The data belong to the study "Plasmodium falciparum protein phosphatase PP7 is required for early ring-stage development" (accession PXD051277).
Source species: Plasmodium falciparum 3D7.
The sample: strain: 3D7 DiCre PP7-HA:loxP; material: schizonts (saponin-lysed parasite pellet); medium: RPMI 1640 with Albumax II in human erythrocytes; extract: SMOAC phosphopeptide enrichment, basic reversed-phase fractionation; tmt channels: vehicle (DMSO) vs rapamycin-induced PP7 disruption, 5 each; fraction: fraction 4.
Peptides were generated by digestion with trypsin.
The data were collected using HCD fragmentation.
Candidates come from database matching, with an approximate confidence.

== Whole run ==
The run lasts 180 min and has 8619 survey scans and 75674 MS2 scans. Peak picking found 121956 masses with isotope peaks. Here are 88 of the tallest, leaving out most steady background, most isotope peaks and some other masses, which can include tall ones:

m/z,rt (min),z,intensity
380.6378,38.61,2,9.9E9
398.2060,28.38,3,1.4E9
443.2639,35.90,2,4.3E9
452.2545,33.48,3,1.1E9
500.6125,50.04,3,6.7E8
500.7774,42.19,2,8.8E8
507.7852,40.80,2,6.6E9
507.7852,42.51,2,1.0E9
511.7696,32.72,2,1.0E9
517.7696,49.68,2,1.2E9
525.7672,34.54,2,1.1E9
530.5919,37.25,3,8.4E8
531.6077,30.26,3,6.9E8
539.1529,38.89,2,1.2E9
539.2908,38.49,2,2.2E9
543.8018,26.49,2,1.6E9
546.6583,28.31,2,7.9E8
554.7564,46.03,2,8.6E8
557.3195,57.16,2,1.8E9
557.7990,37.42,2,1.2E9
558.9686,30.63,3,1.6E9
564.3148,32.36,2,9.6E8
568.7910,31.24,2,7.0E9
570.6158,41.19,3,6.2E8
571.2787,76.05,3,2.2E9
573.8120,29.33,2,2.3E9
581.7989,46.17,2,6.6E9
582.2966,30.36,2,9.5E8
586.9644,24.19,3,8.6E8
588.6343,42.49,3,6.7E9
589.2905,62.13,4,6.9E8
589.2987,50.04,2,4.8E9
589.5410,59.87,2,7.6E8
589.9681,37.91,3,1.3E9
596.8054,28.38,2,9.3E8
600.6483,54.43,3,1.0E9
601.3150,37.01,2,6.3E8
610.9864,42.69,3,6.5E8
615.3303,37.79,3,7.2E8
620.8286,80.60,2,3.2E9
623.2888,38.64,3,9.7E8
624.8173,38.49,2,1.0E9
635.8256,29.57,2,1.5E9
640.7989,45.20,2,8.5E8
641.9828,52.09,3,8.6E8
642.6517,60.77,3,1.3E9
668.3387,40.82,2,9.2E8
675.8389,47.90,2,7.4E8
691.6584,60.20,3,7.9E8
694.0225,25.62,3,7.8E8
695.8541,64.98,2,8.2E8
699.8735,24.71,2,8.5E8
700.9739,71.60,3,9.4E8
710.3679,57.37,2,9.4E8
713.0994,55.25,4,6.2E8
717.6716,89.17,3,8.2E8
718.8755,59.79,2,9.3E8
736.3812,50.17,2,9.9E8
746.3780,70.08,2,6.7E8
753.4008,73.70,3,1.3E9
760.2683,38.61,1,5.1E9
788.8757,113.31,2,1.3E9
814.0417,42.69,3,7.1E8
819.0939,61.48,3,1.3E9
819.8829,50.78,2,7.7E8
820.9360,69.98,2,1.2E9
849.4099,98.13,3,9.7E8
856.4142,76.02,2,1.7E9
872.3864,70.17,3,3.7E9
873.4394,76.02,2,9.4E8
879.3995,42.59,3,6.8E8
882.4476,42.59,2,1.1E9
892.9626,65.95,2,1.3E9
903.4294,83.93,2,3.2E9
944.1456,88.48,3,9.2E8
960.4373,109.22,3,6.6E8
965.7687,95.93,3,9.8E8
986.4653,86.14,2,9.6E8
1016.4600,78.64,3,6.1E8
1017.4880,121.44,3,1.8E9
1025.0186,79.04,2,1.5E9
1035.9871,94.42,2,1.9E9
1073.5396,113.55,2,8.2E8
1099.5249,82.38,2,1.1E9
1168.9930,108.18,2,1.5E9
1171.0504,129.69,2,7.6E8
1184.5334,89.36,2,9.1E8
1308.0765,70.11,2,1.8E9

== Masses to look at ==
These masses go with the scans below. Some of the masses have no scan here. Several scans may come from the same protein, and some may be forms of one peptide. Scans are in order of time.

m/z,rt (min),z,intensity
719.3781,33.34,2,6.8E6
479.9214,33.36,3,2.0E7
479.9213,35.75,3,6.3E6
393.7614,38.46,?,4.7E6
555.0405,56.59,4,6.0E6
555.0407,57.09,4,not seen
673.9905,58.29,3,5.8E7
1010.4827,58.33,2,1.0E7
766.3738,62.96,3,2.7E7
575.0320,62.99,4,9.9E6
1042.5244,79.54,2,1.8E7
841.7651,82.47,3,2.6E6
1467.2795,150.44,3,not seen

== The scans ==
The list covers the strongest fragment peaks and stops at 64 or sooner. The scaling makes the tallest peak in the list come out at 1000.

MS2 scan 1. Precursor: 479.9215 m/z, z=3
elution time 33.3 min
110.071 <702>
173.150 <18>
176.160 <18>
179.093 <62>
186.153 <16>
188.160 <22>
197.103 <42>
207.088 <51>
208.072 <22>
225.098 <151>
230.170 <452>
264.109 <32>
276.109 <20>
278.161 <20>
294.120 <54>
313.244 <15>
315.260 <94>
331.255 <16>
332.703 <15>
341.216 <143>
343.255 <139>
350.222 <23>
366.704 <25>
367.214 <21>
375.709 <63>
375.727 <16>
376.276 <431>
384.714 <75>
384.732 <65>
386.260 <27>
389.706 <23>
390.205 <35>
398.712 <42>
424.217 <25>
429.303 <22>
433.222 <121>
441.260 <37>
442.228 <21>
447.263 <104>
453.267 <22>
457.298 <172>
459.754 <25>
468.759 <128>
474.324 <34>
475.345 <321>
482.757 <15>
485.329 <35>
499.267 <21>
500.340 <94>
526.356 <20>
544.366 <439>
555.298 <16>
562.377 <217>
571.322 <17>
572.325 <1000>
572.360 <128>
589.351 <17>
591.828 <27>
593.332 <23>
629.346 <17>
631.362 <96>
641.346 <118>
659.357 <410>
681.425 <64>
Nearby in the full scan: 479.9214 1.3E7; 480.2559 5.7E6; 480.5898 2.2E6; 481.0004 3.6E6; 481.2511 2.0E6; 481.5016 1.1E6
Matches: {"(+229.16)-INDSHS(+79.97)VK(+229.16)": "very high, 98%"}
From: Uncharacterized protein (PF3D7_1464500, Q8IKJ2)
Peak assignments:
  110.071 immonium H
  197.103 internal-SH-CO
  207.088 internal-SH-H2O
  225.098 internal-SH
  230.170 whole tag
  315.260 a1
  341.216 y4-H3PO4(2+)
  343.255 b1
  376.276 y1
  384.732 y5-H3PO4(2+)
  389.706 b5-H2O(2+)
  390.205 y4(2+)
  398.712 b5(2+)
  429.303 a2
  433.222 b6-H3PO4(2+)
  447.263 p-H3PO4(3+)
  457.298 b2
  475.345 y2
  482.757 b7-H3PO4(2+)
  499.267 y7-H3PO4(2+)
  544.366 y3-H3PO4
  555.298 b3-NH3
  572.325 b3
  631.362 a4
  641.346 b4-H2O
  659.357 b4
  681.425 y4-H3PO4

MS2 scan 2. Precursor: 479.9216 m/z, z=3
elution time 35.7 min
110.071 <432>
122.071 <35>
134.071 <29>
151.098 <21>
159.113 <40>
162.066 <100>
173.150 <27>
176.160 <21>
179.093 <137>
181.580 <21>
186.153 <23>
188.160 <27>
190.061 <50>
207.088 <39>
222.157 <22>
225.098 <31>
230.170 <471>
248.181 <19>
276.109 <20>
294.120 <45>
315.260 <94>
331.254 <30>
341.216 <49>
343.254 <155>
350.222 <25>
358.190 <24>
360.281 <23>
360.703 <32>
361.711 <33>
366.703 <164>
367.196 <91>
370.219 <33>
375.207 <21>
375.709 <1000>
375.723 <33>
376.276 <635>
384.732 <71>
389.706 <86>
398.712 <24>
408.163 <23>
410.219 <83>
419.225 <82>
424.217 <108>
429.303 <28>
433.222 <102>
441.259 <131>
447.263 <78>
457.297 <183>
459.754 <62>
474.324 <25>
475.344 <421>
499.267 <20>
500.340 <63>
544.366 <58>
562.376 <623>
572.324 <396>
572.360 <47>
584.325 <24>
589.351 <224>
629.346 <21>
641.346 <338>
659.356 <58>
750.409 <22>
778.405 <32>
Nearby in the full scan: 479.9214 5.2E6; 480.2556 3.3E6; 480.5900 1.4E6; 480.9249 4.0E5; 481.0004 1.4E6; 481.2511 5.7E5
Same precursor as scan 1, but 2 min later. A modification may sit on another residue here, which would move the fragments between the two sites. Recurring here: that scan's b1, b2, b3, y1 and y2.
Matches: {"(+229.16)-INDS(+79.97)HSVK(+229.16)": "moderate, 80%", "(+229.16)-INDSHS(+79.97)VK(+229.16)": "very low, 20%"}
From: Uncharacterized protein (PF3D7_1464500, Q8IKJ2)
Peak assignments, assuming the first:
  110.071 immonium H
  207.088 internal-HS-H2O
  225.098 internal-HS
  230.170 whole tag
  315.260 a1
  341.216 y4-H2O(2+)
  343.254 b1
  350.222 y4(2+)
  376.276 y1
  384.732 y5-H3PO4(2+)
  389.706 b5-H3PO4(2+)
  429.303 a2
  433.222 b6-H3PO4(2+)
  447.263 p-H3PO4(3+)
  457.297 b2
  475.344 y2
  499.267 y7-H3PO4(2+)
  544.366 y3-H2O
  562.376 y3
  572.324 b3
  641.346 b4-H3PO4
  778.405 b5-H3PO4

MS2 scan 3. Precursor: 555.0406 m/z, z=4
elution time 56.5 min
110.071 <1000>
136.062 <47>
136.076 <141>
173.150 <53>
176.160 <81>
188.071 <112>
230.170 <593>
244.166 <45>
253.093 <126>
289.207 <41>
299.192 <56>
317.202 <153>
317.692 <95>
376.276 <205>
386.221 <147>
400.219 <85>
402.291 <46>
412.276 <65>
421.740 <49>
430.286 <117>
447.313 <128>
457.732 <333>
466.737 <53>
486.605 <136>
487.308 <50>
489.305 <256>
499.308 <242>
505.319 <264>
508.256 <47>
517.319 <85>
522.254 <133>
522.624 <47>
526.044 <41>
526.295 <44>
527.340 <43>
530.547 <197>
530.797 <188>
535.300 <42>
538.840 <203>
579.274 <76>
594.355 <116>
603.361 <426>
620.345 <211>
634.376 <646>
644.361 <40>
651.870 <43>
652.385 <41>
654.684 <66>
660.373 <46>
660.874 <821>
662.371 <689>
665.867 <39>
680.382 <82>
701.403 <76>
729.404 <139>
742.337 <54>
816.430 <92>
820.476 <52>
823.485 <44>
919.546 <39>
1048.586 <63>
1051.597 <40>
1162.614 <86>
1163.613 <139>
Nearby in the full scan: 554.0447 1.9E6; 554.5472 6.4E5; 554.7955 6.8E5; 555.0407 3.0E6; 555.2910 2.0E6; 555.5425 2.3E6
Matches: {"(+229.16)-SLS(+79.97)YHDEVK(+229.16)DEK(+229.16)": "high, 90%", "(+229.16)-S(+79.97)LSYHDEVK(+229.16)DEK(+229.16)": "very low, 5%"}
From: Uncharacterized protein (PF3D7_1464500, Q8IKJ2)
Peak assignments, assuming the first:
  110.071 immonium H
  136.076 immonium Y
  230.170 whole tag
  253.093 internal-HD
  289.207 a1
  317.202 b1
  376.276 y1
  400.219 b5-H3PO4(2+)
  402.291 a2
  412.276 b2-H2O
  430.286 b2
  457.732 b6-H3PO4(2+)
  486.605 y8(3+)
  487.308 y2-H2O
  489.305 y4(2+)
  499.308 b3-H3PO4
  505.319 y2
  522.254 b7-H3PO4(2+)
  530.547 p-H3PO4(4+)
  530.797 p-H3PO4(4+)+i
  538.840 y5(2+)
  579.274 b3-H2O
  594.355 y6-H2O(2+)
  603.361 y6(2+)
  620.345 y3
  651.870 y7-H2O(2+)
  660.874 y7(2+)
  662.371 b4-H3PO4
  701.403 internal-DEVK(+229.16)
  729.404 y8(2+)
  742.337 b4-H2O

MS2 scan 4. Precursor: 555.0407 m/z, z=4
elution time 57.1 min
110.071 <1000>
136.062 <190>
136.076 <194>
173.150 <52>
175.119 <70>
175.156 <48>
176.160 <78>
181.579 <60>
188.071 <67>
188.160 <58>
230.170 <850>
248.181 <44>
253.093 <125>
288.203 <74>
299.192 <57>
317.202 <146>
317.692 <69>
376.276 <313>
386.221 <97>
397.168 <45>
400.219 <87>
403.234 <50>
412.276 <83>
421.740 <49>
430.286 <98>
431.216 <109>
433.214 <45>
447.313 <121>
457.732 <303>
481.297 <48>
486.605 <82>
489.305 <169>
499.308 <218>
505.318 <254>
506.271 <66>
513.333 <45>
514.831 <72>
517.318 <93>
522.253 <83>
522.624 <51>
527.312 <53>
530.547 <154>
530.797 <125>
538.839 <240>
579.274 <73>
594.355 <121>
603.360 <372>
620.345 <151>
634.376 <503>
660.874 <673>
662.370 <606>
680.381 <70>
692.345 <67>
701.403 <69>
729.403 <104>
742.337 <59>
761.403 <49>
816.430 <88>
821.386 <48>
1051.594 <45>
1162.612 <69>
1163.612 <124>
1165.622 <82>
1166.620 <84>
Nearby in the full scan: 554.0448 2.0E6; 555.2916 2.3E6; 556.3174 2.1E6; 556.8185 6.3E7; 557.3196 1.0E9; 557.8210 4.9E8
The same precursor as scan 3. The peaks in common include scan 3's y2, y3, y4(2+), y5(2+), y6(2+), y7(2+), y8(2+) and y8(3+).
Matches: {"(+229.16)-SLS(+79.97)YHDEVK(+229.16)DEK(+229.16)": "moderate, 75%", "(+229.16)-S(+79.97)LSYHDEVK(+229.16)DEK(+229.16)": "very low, 25%"}
From: Uncharacterized protein (PF3D7_1464500, Q8IKJ2)
Peak assignments, assuming the first:
  110.071 immonium H
  136.076 immonium Y
  230.170 whole tag
  253.093 internal-HD
  317.202 b1
  376.276 y1
  400.219 b5-H3PO4(2+)
  412.276 b2-H2O
  430.286 b2
  457.732 b6-H3PO4(2+)
  486.605 y8(3+)
  489.305 y4(2+)
  499.308 b3-H3PO4
  505.318 y2
  522.253 b7-H3PO4(2+)
  530.547 p-H3PO4(4+)
  530.797 p-H3PO4(4+)+i
  538.839 y5(2+)
  579.274 b3-H2O
  594.355 y6-H2O(2+)
  603.360 y6(2+)
  620.345 y3
  660.874 y7(2+)
  662.370 b4-H3PO4
  701.403 internal-DEVK(+229.16)
  729.403 y8(2+)
  742.337 b4-H2O

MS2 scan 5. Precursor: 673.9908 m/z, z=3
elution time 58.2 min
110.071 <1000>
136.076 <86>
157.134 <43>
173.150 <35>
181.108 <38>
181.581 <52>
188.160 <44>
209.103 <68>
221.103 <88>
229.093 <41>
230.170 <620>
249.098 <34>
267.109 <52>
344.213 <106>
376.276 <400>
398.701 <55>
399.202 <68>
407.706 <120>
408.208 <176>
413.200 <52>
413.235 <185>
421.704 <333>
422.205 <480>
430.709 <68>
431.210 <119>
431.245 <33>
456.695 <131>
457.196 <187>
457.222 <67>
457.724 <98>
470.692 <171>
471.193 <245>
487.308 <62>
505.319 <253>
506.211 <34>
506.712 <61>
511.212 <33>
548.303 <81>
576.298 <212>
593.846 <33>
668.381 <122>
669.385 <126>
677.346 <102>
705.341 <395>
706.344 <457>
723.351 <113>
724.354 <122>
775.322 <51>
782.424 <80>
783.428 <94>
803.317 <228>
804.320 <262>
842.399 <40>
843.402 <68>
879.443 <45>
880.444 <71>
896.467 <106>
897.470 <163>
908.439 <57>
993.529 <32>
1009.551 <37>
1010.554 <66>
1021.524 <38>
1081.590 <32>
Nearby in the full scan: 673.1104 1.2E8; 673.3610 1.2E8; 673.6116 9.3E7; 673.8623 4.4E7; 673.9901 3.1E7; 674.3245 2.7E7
Matches: {"(+229.16)-NS(+79.97)YEHAINNYEK(+229.16)": "very high, 99%"}
From: Uncharacterized protein (PF3D7_1464500, Q8IKJ2)
Peak assignments:
  110.071 immonium H
  136.076 immonium Y
  181.108 internal-HA-CO
  209.103 internal-HA
  229.093 internal-NN
  230.170 whole tag
  249.098 internal-EH-H2O
  267.109 internal-EH
  344.213 b1
  376.276 y1
  413.235 b2-H3PO4
  421.704 b5-H3PO4(2+)
  457.222 b6-H3PO4(2+)
  470.692 b5(2+)
  487.308 y2-H2O
  505.319 y2
  506.211 b6(2+)
  511.212 b2
  576.298 b3-H3PO4
  668.381 y3
  705.341 b4-H3PO4
  775.322 a4
  782.424 y4
  803.317 b4
  842.399 b5-H3PO4
  879.443 y5-NH3
  896.467 y5
  1009.551 y6

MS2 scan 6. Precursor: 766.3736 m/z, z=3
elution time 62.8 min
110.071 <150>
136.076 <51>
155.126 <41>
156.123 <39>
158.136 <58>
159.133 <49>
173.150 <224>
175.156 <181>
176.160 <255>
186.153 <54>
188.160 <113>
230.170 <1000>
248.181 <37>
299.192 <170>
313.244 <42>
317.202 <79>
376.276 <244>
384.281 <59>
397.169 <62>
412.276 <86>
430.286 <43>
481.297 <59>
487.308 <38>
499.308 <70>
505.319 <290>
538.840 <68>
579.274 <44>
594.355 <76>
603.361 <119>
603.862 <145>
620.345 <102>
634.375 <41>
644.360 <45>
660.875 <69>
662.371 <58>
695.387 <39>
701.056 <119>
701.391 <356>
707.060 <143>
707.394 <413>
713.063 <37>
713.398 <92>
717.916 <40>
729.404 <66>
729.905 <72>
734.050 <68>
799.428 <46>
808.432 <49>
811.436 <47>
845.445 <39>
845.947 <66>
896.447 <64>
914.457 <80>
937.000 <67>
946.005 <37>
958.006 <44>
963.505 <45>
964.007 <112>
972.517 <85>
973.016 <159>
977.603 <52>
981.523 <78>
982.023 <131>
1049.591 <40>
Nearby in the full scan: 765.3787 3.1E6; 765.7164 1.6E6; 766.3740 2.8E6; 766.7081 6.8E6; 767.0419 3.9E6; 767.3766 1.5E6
Matches: {"(+229.16)-S(+79.97)LSY(+79.97)HDEVK(+229.16)DEK(+229.16)": "low, 50%", "(+229.16)-SLS(+79.97)Y(+79.97)HDEVK(+229.16)DEK(+229.16)": "very low, 30%", "(+229.16)-S(+79.97)LS(+79.97)YHDEVK(+229.16)DEK(+229.16)": "very low, 20%"}
From: Uncharacterized protein (PF3D7_1464500, Q8IKJ2)
Peak assignments, assuming the first:
  110.071 immonium H
  136.076 immonium Y
  230.170 whole tag
  376.276 y1
  397.169 b1
  412.276 b2-H3PO4
  487.308 y2-H2O
  499.308 b3-H3PO4
  505.319 y2
  538.840 y5(2+)
  579.274 b3-H2O
  594.355 y6-H2O(2+)
  603.361 y6(2+)
  603.862 y6(2+)+i
  620.345 y3
  660.875 y7(2+)
  729.404 y8(2+)
  729.905 y8(2+)+i
  977.603 y4

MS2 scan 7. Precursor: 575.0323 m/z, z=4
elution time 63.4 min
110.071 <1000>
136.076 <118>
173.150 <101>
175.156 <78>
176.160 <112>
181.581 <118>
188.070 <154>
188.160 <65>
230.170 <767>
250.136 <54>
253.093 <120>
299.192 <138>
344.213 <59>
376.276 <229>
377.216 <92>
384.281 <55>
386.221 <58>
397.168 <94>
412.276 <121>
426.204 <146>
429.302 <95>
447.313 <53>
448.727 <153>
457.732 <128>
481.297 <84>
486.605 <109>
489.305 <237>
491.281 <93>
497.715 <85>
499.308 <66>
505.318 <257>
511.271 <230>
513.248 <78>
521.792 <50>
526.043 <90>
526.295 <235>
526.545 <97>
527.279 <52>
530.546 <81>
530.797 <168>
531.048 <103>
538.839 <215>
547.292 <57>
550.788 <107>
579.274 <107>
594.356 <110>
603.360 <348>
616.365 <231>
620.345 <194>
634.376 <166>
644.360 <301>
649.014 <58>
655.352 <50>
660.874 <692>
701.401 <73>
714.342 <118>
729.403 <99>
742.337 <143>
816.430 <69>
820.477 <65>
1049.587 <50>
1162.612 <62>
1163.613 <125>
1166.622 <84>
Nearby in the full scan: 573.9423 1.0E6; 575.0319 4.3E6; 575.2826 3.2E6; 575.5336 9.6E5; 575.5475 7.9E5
Against scan 3, this peptide measures about 79.97 Da heavier. Recurring here: scan 3's y2, y3, y4(2+), y5(2+), y6(2+), y7(2+), y8(2+) and y8(3+). Shifted by that mass: that scan's b1 to 397.168.
Matches: {"(+229.16)-S(+79.97)LS(+79.97)YHDEVK(+229.16)DEK(+229.16)": "moderate, 70%", "(+229.16)-S(+79.97)LSY(+79.97)HDEVK(+229.16)DEK(+229.16)": "very low, 30%"}
From: Uncharacterized protein (PF3D7_1464500, Q8IKJ2)
Peak assignments, assuming the first:
  110.071 immonium H
  136.076 immonium Y
  230.170 whole tag
  253.093 internal-HD
  376.276 y1
  397.168 b1
  412.276 b2-H3PO4
  486.605 y8(3+)
  489.305 y4(2+)
  497.715 b6-H3PO4(2+)
  505.318 y2
  538.839 y5(2+)
  579.274 b3-H3PO4
  594.356 y6-H2O(2+)
  603.360 y6(2+)
  620.345 y3
  660.874 y7(2+)
  701.401 internal-DEVK(+229.16)
  729.403 y8(2+)
  742.337 b4-H3PO4

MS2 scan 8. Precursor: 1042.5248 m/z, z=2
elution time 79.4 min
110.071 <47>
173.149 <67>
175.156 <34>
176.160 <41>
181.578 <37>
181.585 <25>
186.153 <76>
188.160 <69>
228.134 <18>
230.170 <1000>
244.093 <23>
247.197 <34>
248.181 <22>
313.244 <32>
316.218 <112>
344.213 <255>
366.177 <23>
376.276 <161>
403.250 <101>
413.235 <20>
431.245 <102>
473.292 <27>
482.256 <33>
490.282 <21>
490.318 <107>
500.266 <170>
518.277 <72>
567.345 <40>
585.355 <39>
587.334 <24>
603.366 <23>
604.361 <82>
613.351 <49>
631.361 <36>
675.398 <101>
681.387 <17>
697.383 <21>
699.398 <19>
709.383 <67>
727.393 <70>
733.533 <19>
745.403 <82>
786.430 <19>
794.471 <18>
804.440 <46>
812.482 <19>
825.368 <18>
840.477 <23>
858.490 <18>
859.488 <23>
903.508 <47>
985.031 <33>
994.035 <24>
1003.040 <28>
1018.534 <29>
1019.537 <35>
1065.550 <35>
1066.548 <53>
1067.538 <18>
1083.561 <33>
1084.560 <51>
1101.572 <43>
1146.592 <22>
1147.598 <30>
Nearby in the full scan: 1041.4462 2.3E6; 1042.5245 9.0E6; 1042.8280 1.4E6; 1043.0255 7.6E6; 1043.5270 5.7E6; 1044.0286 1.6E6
Matches: {"(+229.16)-NSS(+79.97)LNIQDVEANNK(+229.16)": "very high, 98%"}
From: Uncharacterized protein (PF3D7_1464500, Q8IKJ2)
Peak assignments:
  230.170 whole tag
  316.218 a1
  344.213 b1
  376.276 y1
  403.250 a2
  413.235 b2-H2O
  431.245 b2
  473.292 y2-NH3
  490.318 y2
  500.266 b3-H3PO4
  587.334 y3-NH3
  604.361 y3
  613.351 b4-H3PO4
  675.398 y4
  727.393 b5-H3PO4
  786.430 y5-H2O
  804.440 y5
  825.368 b5
  840.477 b6-H3PO4
  903.508 y6
  1018.534 y7
  1019.537 y7+i
  1083.561 b8-H3PO4
  1146.592 y8
  1147.598 y8+i

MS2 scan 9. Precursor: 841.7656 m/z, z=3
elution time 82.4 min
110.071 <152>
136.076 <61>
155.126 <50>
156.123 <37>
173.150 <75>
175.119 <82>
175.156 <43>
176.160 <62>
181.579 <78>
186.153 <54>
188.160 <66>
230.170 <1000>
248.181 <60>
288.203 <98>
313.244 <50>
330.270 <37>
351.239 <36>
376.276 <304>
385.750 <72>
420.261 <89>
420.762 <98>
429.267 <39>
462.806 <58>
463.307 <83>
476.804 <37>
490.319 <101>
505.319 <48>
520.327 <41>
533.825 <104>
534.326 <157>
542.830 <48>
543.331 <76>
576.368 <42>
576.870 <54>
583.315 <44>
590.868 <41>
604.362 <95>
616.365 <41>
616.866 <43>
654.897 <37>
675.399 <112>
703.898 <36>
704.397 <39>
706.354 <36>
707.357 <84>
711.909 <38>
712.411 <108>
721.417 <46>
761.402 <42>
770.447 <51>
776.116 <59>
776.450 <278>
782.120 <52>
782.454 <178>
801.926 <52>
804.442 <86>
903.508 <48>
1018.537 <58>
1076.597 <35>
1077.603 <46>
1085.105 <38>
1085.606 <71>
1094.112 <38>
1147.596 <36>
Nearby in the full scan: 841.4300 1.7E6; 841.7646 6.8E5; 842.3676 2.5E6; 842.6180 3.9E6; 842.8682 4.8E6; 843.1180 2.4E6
Matches: {"(+229.16)-K(+229.16)NS(+79.97)S(+79.97)LNIQDVEANNK(+229.16) picked at isotope +2": "moderate, 80%", "(+229.16)-K(+229.16)NS(+79.97)S(+79.97)LN(+0.98)IQDVEANNK(+229.16) picked at isotope +1": "very low, 15%"}
From: Uncharacterized protein (PF3D7_1464500, Q8IKJ2)
Peak assignments, assuming the first:
  230.170 whole tag
  351.239 b2(2+)
  376.276 y1
  385.750 b3-H3PO4(2+)
  490.319 y2
  604.362 y3
  675.399 y4
  804.442 y5
  903.508 y6
  1018.537 y7

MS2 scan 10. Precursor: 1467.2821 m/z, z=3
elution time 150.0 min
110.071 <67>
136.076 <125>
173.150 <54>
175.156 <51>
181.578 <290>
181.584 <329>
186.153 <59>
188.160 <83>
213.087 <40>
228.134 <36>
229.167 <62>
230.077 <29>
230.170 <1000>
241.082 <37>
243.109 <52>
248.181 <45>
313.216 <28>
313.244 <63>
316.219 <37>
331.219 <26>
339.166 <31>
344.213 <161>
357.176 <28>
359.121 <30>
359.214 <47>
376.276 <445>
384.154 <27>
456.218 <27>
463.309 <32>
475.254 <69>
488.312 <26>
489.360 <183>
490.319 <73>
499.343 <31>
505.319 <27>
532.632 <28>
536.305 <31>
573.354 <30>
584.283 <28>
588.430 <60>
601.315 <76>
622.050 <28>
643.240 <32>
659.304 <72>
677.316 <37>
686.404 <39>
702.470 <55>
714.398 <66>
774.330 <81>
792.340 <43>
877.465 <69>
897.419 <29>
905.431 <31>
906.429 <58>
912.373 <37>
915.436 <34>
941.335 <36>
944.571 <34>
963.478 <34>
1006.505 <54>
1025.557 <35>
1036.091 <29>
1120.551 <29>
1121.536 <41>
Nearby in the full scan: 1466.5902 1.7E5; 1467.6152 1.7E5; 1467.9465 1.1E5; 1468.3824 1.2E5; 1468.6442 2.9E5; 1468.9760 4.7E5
Matches: {"(+229.16)-NMSDDS(+79.97)S(+79.97)S(+79.97)LK(+229.16)NEDIYENDDNY(+79.97)IDNQNVIK(+229.16)": "very low, 25%", "(+229.16)-NMSDDS(+79.97)S(+79.97)S(+79.97)LK(+229.16)NEDIY(+79.97)ENDDNYIDNQNVIK(+229.16)": "very low, 20%", "(+229.16)-NMSDDS(+79.97)S(+79.97)SLK(+229.16)NEDIY(+79.97)ENDDNY(+79.97)IDNQNVIK(+229.16)": "very low, 15%", "(+229.16)-NMSDDS(+79.97)SS(+79.97)LK(+229.16)NEDIY(+79.97)ENDDNY(+79.97)IDNQNVIK(+229.16)": "very low, 10%"}
From: Uncharacterized protein (PF3D7_1464500, Q8IKJ2), if the peptide is right
Peak assignments, assuming the first:
  136.076 immonium Y
  230.170 whole tag
  316.219 a1
  344.213 b1
  359.121 internal-NED
  376.276 y1
  456.218 internal-NQNV
  475.254 b2
  489.360 y2
  588.430 y3
  659.304 b4-H2O
  677.316 b4
  702.470 y4
  774.330 b5-H2O
  792.340 b5
  941.335 b6-H2O
  944.571 y6

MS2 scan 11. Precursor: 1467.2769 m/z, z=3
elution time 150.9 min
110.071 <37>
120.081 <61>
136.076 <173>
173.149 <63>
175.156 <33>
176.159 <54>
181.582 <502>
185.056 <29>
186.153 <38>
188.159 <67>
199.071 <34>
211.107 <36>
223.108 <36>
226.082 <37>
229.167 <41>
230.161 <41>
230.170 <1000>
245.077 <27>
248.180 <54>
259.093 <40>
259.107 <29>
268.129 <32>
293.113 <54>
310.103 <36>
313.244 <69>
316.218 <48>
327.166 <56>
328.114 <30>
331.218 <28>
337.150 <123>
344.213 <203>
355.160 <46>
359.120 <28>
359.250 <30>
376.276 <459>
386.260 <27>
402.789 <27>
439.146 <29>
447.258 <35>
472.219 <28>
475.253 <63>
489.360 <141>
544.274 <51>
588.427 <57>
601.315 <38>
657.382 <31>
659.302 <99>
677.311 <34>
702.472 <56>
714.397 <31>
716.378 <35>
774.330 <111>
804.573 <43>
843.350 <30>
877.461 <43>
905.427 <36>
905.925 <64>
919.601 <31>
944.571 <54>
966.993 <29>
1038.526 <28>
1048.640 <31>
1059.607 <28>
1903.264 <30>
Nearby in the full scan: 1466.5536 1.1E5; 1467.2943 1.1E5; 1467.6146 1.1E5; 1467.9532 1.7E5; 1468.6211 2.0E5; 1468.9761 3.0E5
Matches: {"(+229.16)-NMS(+79.97)DDS(+79.97)S(+79.97)S(+79.97)LK(+229.16)NEDIYENDDNYIDNQNVIK(+229.16)": "very low, 15%", "(+229.16)-NMS(+79.97)DDS(+79.97)S(+79.97)SLK(+229.16)NEDIY(+79.97)ENDDNYIDNQNVIK(+229.16)": "very low, 10%", "(+229.16)-NMS(+79.97)DDS(+79.97)S(+79.97)SLK(+229.16)NEDIYENDDNY(+79.97)IDNQNVIK(+229.16)": "very low, 10%", "(+229.16)-NMS(+79.97)DDS(+79.97)SS(+79.97)LK(+229.16)NEDIY(+79.97)ENDDNYIDNQNVIK(+229.16)": "very low, 10%"}
From: Uncharacterized protein (PF3D7_1464500, Q8IKJ2), if the peptide is right
Peak assignments, assuming the first:
  136.076 immonium Y
  230.170 whole tag
  316.218 a1
  344.213 b1
  359.120 internal-NED
  359.250 y1-NH3
  376.276 y1
  447.258 a2
  475.253 b2
  489.360 y2
  544.274 b3-H3PO4
  588.427 y3
  659.302 b4-H3PO4
  702.472 y4
  716.378 internal-K(+229.16)NED
  774.330 b5-H3PO4
  944.571 y6
  1059.607 y7

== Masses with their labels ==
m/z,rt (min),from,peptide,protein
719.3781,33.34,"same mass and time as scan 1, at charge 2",(+229.16)-INDSHS(+79.97)VK(+229.16),Uncharacterized protein (Q8IKJ2)
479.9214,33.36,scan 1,(+229.16)-INDSHS(+79.97)VK(+229.16),Uncharacterized protein (Q8IKJ2)
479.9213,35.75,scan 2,(+229.16)-INDS(+79.97)HSVK(+229.16) (site uncertain),Uncharacterized protein (Q8IKJ2)
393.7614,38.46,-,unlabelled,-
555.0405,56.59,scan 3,(+229.16)-SLS(+79.97)YHDEVK(+229.16)DEK(+229.16) (site uncertain),Uncharacterized protein (Q8IKJ2)
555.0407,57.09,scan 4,(+229.16)-SLS(+79.97)YHDEVK(+229.16)DEK(+229.16) (site uncertain),Uncharacterized protein (Q8IKJ2)
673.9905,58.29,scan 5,(+229.16)-NS(+79.97)YEHAINNYEK(+229.16),Uncharacterized protein (Q8IKJ2)
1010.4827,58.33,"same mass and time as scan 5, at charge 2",(+229.16)-NS(+79.97)YEHAINNYEK(+229.16),Uncharacterized protein (Q8IKJ2)
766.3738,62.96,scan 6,(+229.16)-S(+79.97)LSY(+79.97)HDEVK(+229.16)DEK(+229.16) (site uncertain),Uncharacterized protein (Q8IKJ2)
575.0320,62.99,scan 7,(+229.16)-S(+79.97)LS(+79.97)YHDEVK(+229.16)DEK(+229.16) (site uncertain),Uncharacterized protein (Q8IKJ2)
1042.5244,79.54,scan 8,(+229.16)-NSS(+79.97)LNIQDVEANNK(+229.16),Uncharacterized protein (Q8IKJ2)
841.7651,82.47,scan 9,(+229.16)-K(+229.16)NS(+79.97)S(+79.97)LNIQDVEANNK(+229.16) picked at isotope +2 (uncertain),Uncharacterized protein (Q8IKJ2)
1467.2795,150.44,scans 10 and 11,(+229.16)-NMSDDS(+79.97)S(+79.97)S(+79.97)LK(+229.16)NEDIYENDDNY(+79.97)IDNQNVIK(+229.16) (only a guess),"Uncharacterized protein (Q8IKJ2), if the peptide is right"

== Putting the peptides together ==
- Scans 1, 2, 3, 4, 5, 6, 7, 8 and 9: 5 peptides of Uncharacterized protein (PF3D7_1464500, Q8IKJ2). These scans cover residues 1989-2003, 2008-2015, 2035-2046 and 2130-2141 of its 3251 residues. Scans 10 and 11 may belong here too.